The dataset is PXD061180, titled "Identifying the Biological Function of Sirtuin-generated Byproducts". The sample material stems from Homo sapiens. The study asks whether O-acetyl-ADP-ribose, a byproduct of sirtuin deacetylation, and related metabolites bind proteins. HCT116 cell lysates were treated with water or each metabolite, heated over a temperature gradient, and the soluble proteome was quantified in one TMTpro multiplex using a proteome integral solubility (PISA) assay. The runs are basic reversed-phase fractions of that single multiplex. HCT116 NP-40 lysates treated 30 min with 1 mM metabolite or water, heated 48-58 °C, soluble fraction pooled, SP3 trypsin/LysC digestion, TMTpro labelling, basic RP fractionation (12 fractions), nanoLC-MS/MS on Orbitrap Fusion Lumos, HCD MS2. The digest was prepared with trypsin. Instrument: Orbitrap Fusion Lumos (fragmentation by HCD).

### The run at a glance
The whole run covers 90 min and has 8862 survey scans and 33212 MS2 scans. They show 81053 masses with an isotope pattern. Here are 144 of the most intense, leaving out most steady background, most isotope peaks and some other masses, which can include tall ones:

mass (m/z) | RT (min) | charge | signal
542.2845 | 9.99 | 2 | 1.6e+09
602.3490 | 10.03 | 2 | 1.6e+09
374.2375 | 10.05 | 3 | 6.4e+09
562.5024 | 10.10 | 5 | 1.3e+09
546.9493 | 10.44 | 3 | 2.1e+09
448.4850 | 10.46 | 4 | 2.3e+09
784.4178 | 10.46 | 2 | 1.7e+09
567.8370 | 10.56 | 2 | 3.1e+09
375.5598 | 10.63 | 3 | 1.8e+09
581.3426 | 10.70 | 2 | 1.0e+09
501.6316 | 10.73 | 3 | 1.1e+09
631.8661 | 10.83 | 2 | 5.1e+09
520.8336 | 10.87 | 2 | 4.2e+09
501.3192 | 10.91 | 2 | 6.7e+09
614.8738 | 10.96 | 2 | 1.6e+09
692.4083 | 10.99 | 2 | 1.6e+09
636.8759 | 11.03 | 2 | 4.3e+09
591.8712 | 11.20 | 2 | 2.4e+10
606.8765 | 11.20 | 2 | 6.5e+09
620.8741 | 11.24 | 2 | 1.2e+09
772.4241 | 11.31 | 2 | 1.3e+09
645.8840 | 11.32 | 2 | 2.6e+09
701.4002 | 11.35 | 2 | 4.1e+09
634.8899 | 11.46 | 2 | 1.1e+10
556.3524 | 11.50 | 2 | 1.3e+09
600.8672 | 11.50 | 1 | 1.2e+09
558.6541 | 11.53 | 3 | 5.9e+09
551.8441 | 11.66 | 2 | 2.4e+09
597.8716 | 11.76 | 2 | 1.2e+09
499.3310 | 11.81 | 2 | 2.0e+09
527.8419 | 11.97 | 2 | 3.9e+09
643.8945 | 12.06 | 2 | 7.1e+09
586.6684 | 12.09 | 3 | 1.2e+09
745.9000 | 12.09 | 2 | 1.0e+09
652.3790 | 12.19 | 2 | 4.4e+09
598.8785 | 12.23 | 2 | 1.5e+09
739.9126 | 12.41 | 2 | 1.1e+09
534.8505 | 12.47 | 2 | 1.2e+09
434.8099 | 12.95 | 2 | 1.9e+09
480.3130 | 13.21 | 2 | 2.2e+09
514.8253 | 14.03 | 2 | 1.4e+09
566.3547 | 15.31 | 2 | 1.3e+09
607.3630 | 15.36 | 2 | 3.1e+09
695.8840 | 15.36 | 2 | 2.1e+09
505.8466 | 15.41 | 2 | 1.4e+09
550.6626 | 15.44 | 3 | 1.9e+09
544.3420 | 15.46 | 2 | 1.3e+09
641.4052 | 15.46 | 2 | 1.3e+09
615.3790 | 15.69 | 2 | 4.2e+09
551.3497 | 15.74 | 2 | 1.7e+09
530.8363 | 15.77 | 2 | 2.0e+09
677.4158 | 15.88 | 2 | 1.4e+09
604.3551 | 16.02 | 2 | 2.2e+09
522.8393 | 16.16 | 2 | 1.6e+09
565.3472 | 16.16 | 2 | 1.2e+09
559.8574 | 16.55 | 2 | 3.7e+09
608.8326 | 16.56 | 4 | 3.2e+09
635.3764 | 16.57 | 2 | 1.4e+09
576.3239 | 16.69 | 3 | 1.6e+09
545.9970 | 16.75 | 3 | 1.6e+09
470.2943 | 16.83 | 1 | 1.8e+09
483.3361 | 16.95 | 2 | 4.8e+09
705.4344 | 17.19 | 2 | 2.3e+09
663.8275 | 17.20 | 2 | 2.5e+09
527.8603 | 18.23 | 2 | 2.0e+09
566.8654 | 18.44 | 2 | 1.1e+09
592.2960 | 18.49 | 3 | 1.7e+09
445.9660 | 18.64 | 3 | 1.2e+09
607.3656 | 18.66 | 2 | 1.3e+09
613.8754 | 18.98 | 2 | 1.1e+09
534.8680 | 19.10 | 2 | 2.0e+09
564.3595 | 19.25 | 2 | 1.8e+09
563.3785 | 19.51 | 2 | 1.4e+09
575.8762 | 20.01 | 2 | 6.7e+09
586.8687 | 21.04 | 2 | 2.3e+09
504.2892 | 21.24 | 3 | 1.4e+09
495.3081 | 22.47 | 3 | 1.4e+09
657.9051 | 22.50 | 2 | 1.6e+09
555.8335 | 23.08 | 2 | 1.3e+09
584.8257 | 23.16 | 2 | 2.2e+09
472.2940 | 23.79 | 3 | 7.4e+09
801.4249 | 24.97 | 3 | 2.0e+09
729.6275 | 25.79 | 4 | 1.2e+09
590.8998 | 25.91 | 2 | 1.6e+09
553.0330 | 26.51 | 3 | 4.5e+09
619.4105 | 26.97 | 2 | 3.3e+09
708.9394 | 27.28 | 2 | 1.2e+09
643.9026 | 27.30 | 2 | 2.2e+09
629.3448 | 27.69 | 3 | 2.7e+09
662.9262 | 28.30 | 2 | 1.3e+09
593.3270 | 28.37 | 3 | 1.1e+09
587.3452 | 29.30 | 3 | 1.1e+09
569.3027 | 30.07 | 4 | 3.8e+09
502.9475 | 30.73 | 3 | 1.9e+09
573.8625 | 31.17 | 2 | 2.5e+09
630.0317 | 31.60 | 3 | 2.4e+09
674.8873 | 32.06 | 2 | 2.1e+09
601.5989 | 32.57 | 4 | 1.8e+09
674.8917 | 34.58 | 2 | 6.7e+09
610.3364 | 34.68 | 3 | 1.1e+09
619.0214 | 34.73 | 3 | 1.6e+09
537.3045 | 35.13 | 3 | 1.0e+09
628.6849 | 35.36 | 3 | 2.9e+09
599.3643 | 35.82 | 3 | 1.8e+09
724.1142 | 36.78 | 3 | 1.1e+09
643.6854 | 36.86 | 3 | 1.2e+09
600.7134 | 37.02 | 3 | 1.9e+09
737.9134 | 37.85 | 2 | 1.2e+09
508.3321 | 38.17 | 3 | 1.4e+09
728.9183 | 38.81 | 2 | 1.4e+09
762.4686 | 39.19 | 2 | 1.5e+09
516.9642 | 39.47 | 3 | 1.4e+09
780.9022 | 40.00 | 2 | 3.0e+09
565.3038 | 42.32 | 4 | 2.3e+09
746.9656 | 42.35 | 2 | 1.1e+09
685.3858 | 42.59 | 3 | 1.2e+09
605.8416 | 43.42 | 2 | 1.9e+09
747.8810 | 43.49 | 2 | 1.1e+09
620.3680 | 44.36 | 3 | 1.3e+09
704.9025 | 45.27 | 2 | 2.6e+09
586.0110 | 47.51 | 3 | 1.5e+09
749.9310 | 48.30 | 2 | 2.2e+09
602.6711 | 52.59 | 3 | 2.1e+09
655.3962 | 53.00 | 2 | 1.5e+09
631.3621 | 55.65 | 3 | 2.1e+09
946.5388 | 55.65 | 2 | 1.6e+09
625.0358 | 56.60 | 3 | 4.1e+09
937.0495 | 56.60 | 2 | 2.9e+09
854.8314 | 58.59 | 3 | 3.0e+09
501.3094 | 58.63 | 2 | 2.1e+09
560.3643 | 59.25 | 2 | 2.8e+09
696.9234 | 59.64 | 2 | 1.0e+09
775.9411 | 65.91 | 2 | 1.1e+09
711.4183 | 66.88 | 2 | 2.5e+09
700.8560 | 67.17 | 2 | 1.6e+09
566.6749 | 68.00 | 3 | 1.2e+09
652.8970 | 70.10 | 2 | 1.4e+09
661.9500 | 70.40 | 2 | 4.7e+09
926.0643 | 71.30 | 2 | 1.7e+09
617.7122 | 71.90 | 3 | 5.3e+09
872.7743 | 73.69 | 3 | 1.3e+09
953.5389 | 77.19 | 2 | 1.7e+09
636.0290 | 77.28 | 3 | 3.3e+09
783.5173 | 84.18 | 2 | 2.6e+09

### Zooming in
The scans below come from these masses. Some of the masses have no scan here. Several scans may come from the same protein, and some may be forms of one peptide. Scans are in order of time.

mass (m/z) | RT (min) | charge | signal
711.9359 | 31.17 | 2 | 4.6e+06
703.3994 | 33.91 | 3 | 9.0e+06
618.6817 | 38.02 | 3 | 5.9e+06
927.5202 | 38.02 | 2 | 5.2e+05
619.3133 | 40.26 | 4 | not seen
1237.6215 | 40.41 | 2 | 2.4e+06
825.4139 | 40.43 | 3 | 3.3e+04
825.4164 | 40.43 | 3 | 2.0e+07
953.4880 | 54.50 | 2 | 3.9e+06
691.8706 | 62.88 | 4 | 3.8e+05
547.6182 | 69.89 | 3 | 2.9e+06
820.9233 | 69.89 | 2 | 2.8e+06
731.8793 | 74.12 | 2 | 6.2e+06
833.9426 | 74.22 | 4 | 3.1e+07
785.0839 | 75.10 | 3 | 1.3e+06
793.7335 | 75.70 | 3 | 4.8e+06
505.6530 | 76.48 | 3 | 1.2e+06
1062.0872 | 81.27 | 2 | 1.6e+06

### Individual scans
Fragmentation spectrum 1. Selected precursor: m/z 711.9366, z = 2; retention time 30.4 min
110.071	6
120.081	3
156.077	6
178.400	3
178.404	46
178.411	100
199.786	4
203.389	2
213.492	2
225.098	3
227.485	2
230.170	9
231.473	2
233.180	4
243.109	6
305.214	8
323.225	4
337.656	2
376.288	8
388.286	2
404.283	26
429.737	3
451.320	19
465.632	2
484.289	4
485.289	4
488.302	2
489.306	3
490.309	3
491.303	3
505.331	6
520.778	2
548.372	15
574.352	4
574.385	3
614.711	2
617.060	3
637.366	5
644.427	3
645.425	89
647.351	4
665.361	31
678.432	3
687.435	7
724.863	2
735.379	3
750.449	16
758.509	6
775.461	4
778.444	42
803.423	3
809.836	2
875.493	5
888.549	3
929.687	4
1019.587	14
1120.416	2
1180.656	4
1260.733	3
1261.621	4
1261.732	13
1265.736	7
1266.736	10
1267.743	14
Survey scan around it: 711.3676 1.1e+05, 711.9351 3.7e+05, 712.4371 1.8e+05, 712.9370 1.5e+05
Ion assignments: cleaved tag = 305.214; a1 = 376.288; b1 = 404.283; y1 = 451.320; b2 = 505.331; y2 = 548.372; a3 = 637.366; y3 = 645.425; b3-H2O = 647.351; b3 = 665.361; a4 = 750.449; y4 = 758.509; b4 = 778.444; b5 = 875.493; y6 = 1019.587
Interpretation: (tmtpro)-VTC(cam)LPPK(tmtpro)
ID confidence: 0.99
From: Inactive tyrosine-protein kinase 7 (PTK7, Q13308)

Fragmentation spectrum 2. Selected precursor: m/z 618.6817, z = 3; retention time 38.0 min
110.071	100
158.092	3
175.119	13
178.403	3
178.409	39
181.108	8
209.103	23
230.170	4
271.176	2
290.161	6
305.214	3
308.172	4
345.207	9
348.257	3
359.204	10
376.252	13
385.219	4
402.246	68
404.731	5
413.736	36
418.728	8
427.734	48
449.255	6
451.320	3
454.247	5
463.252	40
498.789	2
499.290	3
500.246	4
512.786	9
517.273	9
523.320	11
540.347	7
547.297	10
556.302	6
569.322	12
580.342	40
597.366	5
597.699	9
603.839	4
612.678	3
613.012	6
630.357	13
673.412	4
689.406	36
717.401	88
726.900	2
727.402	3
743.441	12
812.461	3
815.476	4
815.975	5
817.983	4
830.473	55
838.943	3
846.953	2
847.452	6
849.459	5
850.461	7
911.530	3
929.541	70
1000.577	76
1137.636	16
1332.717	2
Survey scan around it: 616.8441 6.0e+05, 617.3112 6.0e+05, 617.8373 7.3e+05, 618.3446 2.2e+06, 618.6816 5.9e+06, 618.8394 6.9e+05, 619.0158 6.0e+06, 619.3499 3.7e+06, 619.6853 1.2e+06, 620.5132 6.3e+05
Ion assignments: imm H = 110.071; y1-NH3 = 158.092; y1 = 175.119; int. HA-CO = 181.108; int. HA = 209.103; y2-NH3 = 271.176; cleaved tag = 305.214; int. HAV = 308.172; a1 = 348.257; b4 2+ = 359.204; b1 = 376.252; y4-NH3 = 385.219; y4 = 402.246; b5-H2O 2+ = 418.728; b5 2+ = 427.734; b6-H2O 2+ = 454.247; b6 2+ = 463.252; y5-NH3 = 500.246; b7 2+ = 512.786; y5 = 517.273; b2 = 523.320; b8-H2O 2+ = 547.297; b8 2+ = 556.302; y11 2+ = 569.322; b3 = 580.342; b9-H2O 2+ = 603.839; precursor-H2O 3+ = 612.678; precursor-NH3 3+ = 613.012; y6 = 630.357; a4 = 689.406; b4 = 717.401; b11 2+ = 726.900; b11 2+ iso1 = 727.402; y7 = 743.441; y8-H2O = 812.461; y8 = 830.473; y9-H2O = 911.530; y9 = 929.541; y10 = 1000.577; y11 = 1137.636
Interpretation: (tmtpro)-AFGHHAVSLLDGGLR
ID confidence: 0.99
From: 3-mercaptopyruvate sulfurtransferase (MPST, P25325)

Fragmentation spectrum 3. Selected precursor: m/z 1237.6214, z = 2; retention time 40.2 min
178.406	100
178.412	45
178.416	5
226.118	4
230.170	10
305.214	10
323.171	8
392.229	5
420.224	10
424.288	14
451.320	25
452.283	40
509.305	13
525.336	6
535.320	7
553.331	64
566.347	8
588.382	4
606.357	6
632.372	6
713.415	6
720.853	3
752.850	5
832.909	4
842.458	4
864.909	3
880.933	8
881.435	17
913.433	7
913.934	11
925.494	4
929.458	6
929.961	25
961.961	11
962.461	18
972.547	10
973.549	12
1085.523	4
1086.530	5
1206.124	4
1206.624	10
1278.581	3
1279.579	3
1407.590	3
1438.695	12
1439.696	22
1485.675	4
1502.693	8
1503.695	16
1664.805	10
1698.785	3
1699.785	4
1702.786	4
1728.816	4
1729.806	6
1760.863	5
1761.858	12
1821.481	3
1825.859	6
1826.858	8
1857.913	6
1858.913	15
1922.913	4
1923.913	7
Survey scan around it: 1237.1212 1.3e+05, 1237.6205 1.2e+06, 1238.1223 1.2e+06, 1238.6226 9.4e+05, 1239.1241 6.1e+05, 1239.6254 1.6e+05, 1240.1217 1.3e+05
Ion assignments: cleaved tag = 305.214; int. PPQ = 323.171; int. PPPQ = 420.224; a1 = 424.288; y1 = 451.320; b1 = 452.283; a2 = 525.336; b2-H2O = 535.320; b2 = 553.331; y2 = 566.347; b3-H2O = 632.372; y3 = 713.415; y4 = 842.458; y5-CH4SO = 925.494; b6 = 972.547; b6 iso1 = 973.549; y6-CH4SO = 1085.523; y6-CH4SO iso1 = 1086.530; y9-CH4SO = 1438.695; y9-NH3 = 1485.675; y9 = 1502.693; y12-CH4SO = 1760.863; y13-CH4SO = 1857.913
Interpretation: (tmtpro)-FTPPPQPQQC(cam)M(ox)EFDK(tmtpro)
ID confidence: 0.99
From: Inactive tyrosine-protein kinase 7 (PTK7, Q13308)

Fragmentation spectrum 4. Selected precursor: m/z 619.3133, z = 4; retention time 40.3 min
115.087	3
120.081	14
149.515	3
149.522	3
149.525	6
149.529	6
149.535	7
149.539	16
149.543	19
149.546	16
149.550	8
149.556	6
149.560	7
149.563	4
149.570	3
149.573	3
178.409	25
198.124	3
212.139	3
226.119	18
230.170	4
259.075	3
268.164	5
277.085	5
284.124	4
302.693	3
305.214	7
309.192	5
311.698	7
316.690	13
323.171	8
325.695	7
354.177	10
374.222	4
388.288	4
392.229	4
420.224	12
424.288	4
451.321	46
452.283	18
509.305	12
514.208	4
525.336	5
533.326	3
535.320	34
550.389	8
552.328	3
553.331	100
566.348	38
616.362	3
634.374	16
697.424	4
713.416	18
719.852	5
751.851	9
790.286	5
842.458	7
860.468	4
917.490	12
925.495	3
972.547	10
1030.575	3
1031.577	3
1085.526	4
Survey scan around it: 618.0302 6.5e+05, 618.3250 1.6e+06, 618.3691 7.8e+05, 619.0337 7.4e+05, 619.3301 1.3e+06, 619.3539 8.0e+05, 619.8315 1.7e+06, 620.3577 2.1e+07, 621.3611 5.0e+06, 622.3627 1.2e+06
Same neutral mass as scan 3, at another charge and at about the same time. Shared peaks include that scan's b1, b2, b6, y1, y2, y3 and y4.
Ion assignments: imm F = 120.081; int. PQ-CO = 198.124; int. PQ = 226.119; int. M(ox)E-H2O = 259.075; int. M(ox)E = 277.085; cleaved tag = 305.214; int. PPQ = 323.171; int. QPQ = 354.177; int. PPPQ = 420.224; a1 = 424.288; y1 = 451.321; b1 = 452.283; int. PQQC(cam) = 514.208; a2 = 525.336; b2-H2O = 535.320; b2 = 553.331; y2 = 566.348; y3 = 713.416; y9-CH4SO 2+ = 719.852; y9 2+ = 751.851; int. PQQC(cam)M(ox)E = 790.286; y4 = 842.458; y5-CH4SO = 925.495; b6 = 972.547; y6-CH4SO = 1085.526
Interpretation: (tmtpro)-FTPPPQPQQC(cam)M(ox)EFDK(tmtpro)
ID confidence: 0.99
From: Inactive tyrosine-protein kinase 7 (PTK7, Q13308)

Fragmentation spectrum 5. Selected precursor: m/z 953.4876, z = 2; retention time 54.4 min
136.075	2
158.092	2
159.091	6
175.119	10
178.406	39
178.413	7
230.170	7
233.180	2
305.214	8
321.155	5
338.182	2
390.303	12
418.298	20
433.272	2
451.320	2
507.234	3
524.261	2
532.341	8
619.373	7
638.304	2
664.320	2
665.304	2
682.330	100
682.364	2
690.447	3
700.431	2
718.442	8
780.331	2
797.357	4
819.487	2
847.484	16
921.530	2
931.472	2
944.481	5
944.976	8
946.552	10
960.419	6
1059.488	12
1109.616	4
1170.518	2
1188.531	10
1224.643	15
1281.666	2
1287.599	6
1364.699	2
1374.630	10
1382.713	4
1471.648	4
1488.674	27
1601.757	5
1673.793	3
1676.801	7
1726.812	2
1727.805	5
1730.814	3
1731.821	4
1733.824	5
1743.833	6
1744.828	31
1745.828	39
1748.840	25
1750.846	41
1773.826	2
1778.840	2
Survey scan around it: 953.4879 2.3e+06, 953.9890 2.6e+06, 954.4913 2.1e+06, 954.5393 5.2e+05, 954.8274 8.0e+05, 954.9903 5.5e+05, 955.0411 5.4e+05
Ion assignments: imm Y = 136.075; y1-NH3 = 158.092; imm W = 159.091; y1 = 175.119; cleaved tag = 305.214; y2-NH3 = 321.155; y2 = 338.182; a1 = 390.303; b1 = 418.298; y3-NH3 = 507.234; y3 = 524.261; b2 = 532.341; b3 = 619.373; y5-H2O = 664.320; y5-NH3 = 665.304; y5 = 682.330; a4 = 690.447; b4-H2O = 700.431; b4 = 718.442; y6-NH3 = 780.331; y6 = 797.357; a5 = 819.487; b5 = 847.484; precursor-H2O 2+ = 944.481; precursor-NH3 2+ = 944.976; b6 = 946.552; y7 = 960.419; y8 = 1059.488; b7 = 1109.616; y9-H2O = 1170.518; y9 = 1188.531; b8 = 1224.643; b9 = 1281.666; y10 = 1287.599; b10-H2O = 1364.699; y11 = 1374.630; b10 = 1382.713; y12-NH3 = 1471.648; y12 = 1488.674
Interpretation: (tmtpro)-INSVEVYDGTWYR
ID confidence: 0.99
From: Inactive tyrosine-protein kinase 7 (PTK7, Q13308)

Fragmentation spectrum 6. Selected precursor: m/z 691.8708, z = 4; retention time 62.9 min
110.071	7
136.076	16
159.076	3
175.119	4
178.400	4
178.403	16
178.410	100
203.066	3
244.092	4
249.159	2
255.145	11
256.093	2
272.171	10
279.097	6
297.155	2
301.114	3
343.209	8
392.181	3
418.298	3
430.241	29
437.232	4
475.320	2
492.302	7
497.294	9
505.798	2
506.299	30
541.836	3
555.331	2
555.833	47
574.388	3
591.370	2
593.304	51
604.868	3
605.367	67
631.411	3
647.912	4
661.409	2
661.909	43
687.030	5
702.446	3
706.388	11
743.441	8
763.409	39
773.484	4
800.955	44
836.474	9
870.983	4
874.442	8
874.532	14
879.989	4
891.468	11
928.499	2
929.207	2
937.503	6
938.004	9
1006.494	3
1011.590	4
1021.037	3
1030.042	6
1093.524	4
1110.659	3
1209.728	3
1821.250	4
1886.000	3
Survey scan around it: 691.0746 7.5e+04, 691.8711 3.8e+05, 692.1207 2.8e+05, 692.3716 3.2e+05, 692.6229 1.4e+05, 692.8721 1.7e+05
Ion assignments: imm H = 110.071; imm Y = 136.076; int. AS = 159.076; y1 = 175.119; int. SD = 203.066; int. DQ = 244.092; y2-NH3 = 255.145; y2 = 272.171; int. YD = 279.097; y5 2+ = 297.155; int. DQG = 301.114; y3 = 343.209; int. IYD = 392.181; b1 = 418.298; y4 = 430.241; y8-H2O 2+ = 437.232; b2 = 475.320; b8-H2O 2+ = 497.294; b8 2+ = 506.299; b9 2+ = 555.833; b3 = 574.388; y5 = 593.304; b10 2+ = 605.367; b4 = 631.411; b11 2+ = 661.909; b5 = 702.446; y6 = 706.388; b12 2+ = 743.441; y7 = 763.409; b6 = 773.484; b13 2+ = 800.955; b14 2+ = 836.474; b15-H2O 2+ = 870.983; y8-NH3 = 874.442; b7 = 874.532; b15 2+ = 879.989; y8 = 891.468; b16-H2O 2+ = 928.499; b16 2+ = 937.503; b16 2+ iso1 = 938.004; y9 = 1006.494; b8 = 1011.590; b18-H2O 2+ = 1021.037; b18 2+ = 1030.042; y10 = 1093.524; b9 = 1110.659; b10 = 1209.728
Interpretation: (tmtpro)-LGVGAATHVVIYDASDQGLYSAPR
ID confidence: 0.99
From: 3-mercaptopyruvate sulfurtransferase (MPST, P25325)

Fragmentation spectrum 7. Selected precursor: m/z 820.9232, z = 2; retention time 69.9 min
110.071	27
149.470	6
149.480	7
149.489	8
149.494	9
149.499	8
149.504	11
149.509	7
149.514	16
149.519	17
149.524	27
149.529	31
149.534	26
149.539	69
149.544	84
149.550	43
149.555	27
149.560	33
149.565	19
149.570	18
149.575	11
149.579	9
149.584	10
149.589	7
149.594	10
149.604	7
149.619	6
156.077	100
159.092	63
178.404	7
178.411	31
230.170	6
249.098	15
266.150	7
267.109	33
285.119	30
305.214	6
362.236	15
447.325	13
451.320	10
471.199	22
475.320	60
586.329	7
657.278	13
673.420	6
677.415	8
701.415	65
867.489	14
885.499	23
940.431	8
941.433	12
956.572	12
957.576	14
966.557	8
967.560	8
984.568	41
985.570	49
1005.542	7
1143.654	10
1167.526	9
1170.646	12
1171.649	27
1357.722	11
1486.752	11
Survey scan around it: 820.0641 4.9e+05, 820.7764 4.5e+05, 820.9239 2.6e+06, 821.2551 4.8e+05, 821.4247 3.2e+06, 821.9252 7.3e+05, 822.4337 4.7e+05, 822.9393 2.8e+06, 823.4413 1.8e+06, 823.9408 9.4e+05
Ion assignments: imm H = 110.071; y1 = 156.077; imm W = 159.092; y2-H2O = 267.109; y2 = 285.119; cleaved tag = 305.214; b1 = 362.236; a2 = 447.325; y3 = 471.199; b2 = 475.320; y4 = 657.278; a4 = 673.420; b4 = 701.415; b6-H2O = 867.489; b6 = 885.499; y7 = 940.431; a7 = 956.572; b7-H2O = 966.557; b7-H2O iso1 = 967.560; b7 = 984.568; b7 iso1 = 985.570; b8 = 1170.646
Interpretation: (tmtpro)-GLPEPSVWWEH
ID confidence: 0.99
From: Inactive tyrosine-protein kinase 7 (PTK7, Q13308)

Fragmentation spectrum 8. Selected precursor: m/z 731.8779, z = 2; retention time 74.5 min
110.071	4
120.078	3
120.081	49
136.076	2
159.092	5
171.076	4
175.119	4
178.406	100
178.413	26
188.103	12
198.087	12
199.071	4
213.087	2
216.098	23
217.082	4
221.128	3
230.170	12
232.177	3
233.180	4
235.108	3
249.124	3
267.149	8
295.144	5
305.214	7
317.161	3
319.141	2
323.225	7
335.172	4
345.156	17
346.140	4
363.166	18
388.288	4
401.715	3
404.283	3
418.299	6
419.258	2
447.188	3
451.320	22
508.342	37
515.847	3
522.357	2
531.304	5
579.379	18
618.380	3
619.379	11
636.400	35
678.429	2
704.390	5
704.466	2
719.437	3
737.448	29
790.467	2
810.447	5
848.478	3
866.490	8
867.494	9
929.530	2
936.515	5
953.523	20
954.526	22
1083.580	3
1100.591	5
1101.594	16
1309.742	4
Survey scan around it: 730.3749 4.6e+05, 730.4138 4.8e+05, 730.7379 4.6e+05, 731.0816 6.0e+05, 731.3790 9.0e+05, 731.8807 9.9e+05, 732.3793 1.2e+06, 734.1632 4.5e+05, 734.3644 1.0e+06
Ion assignments: -
Interpretation: unidentified

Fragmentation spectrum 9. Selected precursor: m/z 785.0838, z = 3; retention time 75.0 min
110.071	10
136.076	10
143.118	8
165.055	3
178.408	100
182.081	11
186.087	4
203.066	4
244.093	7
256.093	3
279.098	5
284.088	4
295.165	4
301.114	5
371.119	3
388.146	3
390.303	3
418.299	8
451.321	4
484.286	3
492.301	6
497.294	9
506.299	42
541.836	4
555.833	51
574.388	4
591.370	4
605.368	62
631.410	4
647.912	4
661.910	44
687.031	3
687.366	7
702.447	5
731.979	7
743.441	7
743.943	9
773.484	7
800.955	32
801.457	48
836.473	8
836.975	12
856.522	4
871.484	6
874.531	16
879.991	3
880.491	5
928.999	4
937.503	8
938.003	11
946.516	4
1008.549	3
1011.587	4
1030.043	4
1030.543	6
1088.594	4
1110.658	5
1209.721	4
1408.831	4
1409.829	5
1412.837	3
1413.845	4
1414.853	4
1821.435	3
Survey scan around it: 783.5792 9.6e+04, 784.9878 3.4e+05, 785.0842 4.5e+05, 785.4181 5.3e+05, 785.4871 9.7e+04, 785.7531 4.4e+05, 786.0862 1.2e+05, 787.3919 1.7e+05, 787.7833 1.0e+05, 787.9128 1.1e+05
Relative to scan 6, this peptide measures about 411.22 Da lighter. The peaks in common include that scan's b10 2+, b11 2+, b12 2+, b13 2+, b14 2+, b15 2+, b16 2+ and b18 2+. Moved by the same mass: that scan's y5 to 182.081 (y1 here), y6 to 295.165 (y2 here).
Ion assignments: imm H = 110.071; imm Y = 136.076; y1 = 182.081; int. QG = 186.087; int. SD = 203.066; int. DQ = 244.093; int. YD = 279.098; y2 = 295.165; int. DQG = 301.114; int. SDQG = 388.146; a1 = 390.303; b1 = 418.299; b8-H2O 2+ = 497.294; b8 2+ = 506.299; b9 2+ = 555.833; b3 = 574.388; b10 2+ = 605.368; b4 = 631.410; b11 2+ = 661.910; b5 = 702.447; b12 2+ = 743.441; b12 2+ iso1 = 743.943; b6 = 773.484; b13 2+ = 800.955; b13 2+ iso1 = 801.457; b14 2+ = 836.473; b14 2+ iso1 = 836.975; b7-H2O = 856.522; b7 = 874.531; b15 2+ = 879.991; b15 2+ iso1 = 880.491; b16 2+ = 937.503; b16 2+ iso1 = 938.003; b8 = 1011.587; b18 2+ = 1030.043; b18 2+ iso1 = 1030.543; b9 = 1110.658; b10 = 1209.721
Interpretation: (tmtpro)-LGVGAATHVVIYDASDQGLY
ID confidence: 0.99
From: 3-mercaptopyruvate sulfurtransferase (MPST, P25325)

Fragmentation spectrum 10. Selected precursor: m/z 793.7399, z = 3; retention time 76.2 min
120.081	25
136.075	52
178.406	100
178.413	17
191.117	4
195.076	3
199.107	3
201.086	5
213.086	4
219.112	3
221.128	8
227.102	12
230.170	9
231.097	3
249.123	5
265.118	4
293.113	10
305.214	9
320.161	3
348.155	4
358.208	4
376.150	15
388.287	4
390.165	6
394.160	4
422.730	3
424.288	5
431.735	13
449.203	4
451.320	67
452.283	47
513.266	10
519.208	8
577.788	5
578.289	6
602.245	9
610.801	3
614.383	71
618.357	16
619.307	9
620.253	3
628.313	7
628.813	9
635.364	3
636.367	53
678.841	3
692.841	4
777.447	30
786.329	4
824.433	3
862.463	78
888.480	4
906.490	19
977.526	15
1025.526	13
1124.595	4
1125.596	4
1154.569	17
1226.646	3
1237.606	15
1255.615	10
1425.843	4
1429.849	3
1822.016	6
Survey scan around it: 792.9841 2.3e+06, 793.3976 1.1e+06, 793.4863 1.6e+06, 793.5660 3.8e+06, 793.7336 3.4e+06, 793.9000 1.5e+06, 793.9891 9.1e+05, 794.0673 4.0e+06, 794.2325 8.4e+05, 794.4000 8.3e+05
Ion assignments: imm F = 120.081; imm Y = 136.075; int. FA-CO = 191.117; int. PE-CO = 199.107; int. AE = 201.086; int. ET-H2O = 213.086; int. FA = 219.112; int. TF-CO = 221.128; int. PE = 227.102; int. ET = 231.097; int. TF = 249.123; int. EY-CO = 265.118; int. EY = 293.113; cleaved tag = 305.214; int. TFA = 320.161; int. FAE = 348.155; int. YET-H2O = 376.150; int. PEY = 390.165; int. YET = 394.160; a1 = 424.288; int. ETFA = 449.203; y1 = 451.320; b1 = 452.283; int. PEYE = 519.208; y2 = 614.383; b3-H2O = 618.357; int. PEYET = 620.253; b3 = 636.367; y3 = 777.447; b5 = 862.463; y4-H2O = 888.480; y4 = 906.490; y5 = 977.526; b6 = 1025.526; y6 = 1124.595; y6 iso1 = 1125.596; b7 = 1154.569; b8-H2O = 1237.606; b8 = 1255.615
Interpretation: (tmtpro)-FPSPEYETFAEYYK(tmtpro)
ID confidence: 0.99
From: Endoribonuclease Dicer (DICER1, Q9UPY3)

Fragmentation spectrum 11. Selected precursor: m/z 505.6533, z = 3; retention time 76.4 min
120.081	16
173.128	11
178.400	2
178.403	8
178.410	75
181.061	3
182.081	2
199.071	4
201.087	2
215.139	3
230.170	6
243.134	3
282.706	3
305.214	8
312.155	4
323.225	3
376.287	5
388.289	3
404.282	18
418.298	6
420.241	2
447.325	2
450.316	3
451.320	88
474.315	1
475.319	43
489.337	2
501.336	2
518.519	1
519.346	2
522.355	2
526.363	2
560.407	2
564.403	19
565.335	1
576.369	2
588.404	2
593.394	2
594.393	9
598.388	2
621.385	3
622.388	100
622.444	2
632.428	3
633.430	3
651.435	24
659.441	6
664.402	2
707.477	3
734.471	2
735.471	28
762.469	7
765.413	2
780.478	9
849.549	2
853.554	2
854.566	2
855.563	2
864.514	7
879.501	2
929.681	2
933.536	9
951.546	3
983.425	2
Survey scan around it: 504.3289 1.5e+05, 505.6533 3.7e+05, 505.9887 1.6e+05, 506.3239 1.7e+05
Ion assignments: imm F = 120.081; int. IE-CO = 215.139; int. IE = 243.134; y2 2+ = 282.706; cleaved tag = 305.214; a1 = 376.287; b1 = 404.282; a2 = 447.325; y1 = 451.320; b2 = 475.319; y2 = 564.403; a3 = 594.393; b3 = 622.388; y3-H2O = 633.430; y3 = 651.435; a4 = 707.477; b4 = 735.471; y4-H2O = 762.469; y4 = 780.478; b5 = 864.514; b6-H2O = 933.536; b6 = 951.546
Interpretation: (tmtpro)-VAFIESLK(tmtpro)
ID confidence: 0.99
From: Fanconi anemia group A protein (FANCA, O15360)

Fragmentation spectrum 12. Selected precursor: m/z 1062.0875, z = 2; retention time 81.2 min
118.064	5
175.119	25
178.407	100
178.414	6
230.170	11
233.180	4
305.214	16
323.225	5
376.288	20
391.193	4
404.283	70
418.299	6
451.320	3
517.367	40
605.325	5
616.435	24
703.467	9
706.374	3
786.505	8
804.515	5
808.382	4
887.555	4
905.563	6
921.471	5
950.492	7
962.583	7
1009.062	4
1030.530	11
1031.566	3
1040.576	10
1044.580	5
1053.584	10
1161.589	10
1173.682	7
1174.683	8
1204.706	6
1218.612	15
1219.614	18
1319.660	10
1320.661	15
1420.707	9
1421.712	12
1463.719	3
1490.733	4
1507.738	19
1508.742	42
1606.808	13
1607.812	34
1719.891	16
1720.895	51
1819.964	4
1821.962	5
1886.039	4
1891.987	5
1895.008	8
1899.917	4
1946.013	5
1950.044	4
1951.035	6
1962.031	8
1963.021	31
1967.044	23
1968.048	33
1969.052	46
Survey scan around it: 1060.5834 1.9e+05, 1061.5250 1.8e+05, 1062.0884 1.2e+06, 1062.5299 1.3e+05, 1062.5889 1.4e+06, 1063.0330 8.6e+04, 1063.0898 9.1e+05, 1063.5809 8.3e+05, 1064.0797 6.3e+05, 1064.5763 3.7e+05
Ion assignments: y1 = 175.119; cleaved tag = 305.214; a1 = 376.288; y3 = 391.193; b1 = 404.283; b2 = 517.367; y5 = 605.325; b3 = 616.435; b4 = 703.467; y6 = 706.374; b5-H2O = 786.505; b5 = 804.515; b6-H2O = 887.555; b6 = 905.563; y8 = 950.492; b7 = 962.583; y10 = 1161.589; b9 = 1173.682; b9 iso1 = 1174.683; y11 = 1218.612; y11 iso1 = 1219.614; y12 = 1319.660; y12 iso1 = 1320.661; y13 = 1420.707; y13 iso1 = 1421.712; y14 = 1507.738; y15 = 1606.808; y16 = 1719.891
Interpretation: (tmtpro)-VIVSTTGPNPFTTLTDR
ID confidence: 0.99
From: Alpha-adducin (ADD1, P35611)

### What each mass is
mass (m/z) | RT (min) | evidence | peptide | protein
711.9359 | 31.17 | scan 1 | (tmtpro)-VTC(cam)LPPK(tmtpro) | PTK7
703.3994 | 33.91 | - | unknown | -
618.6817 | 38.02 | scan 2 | (tmtpro)-AFGHHAVSLLDGGLR | MPST
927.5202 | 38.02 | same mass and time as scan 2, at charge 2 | (tmtpro)-AFGHHAVSLLDGGLR | MPST
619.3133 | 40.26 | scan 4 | (tmtpro)-FTPPPQPQQC(cam)M(ox)EFDK(tmtpro) | PTK7
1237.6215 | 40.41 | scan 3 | (tmtpro)-FTPPPQPQQC(cam)M(ox)EFDK(tmtpro) | PTK7
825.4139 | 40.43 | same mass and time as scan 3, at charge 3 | (tmtpro)-FTPPPQPQQC(cam)M(ox)EFDK(tmtpro) | PTK7
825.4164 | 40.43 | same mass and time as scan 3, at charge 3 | (tmtpro)-FTPPPQPQQC(cam)M(ox)EFDK(tmtpro) | PTK7
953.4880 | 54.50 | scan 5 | (tmtpro)-INSVEVYDGTWYR | PTK7
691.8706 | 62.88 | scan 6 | (tmtpro)-LGVGAATHVVIYDASDQGLYSAPR | MPST
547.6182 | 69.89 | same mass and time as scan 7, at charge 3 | (tmtpro)-GLPEPSVWWEH | PTK7
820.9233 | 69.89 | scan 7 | (tmtpro)-GLPEPSVWWEH | PTK7
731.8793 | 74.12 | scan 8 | unknown | -
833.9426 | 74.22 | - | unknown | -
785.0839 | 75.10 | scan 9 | (tmtpro)-LGVGAATHVVIYDASDQGLY | MPST
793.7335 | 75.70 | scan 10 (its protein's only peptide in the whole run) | (tmtpro)-FPSPEYETFAEYYK(tmtpro) | DICER1 (rests on one peptide)
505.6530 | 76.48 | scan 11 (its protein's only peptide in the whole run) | (tmtpro)-VAFIESLK(tmtpro) | FANCA (rests on one peptide)
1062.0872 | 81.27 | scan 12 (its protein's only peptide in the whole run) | (tmtpro)-VIVSTTGPNPFTTLTDR | ADD1 (rests on one peptide)

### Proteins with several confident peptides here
- Scans 1, 3, 4, 5 and 7: 4 peptides of Inactive tyrosine-protein kinase 7 (PTK7, Q13308). These scans cover residues 341-358, 468-480 and 504-518 of its 1070 residues.
- Scans 2, 6 and 9: 3 peptides of 3-mercaptopyruvate sulfurtransferase (MPST, P25325). These scans cover residues 89-112 and 119-133 of its 297 residues.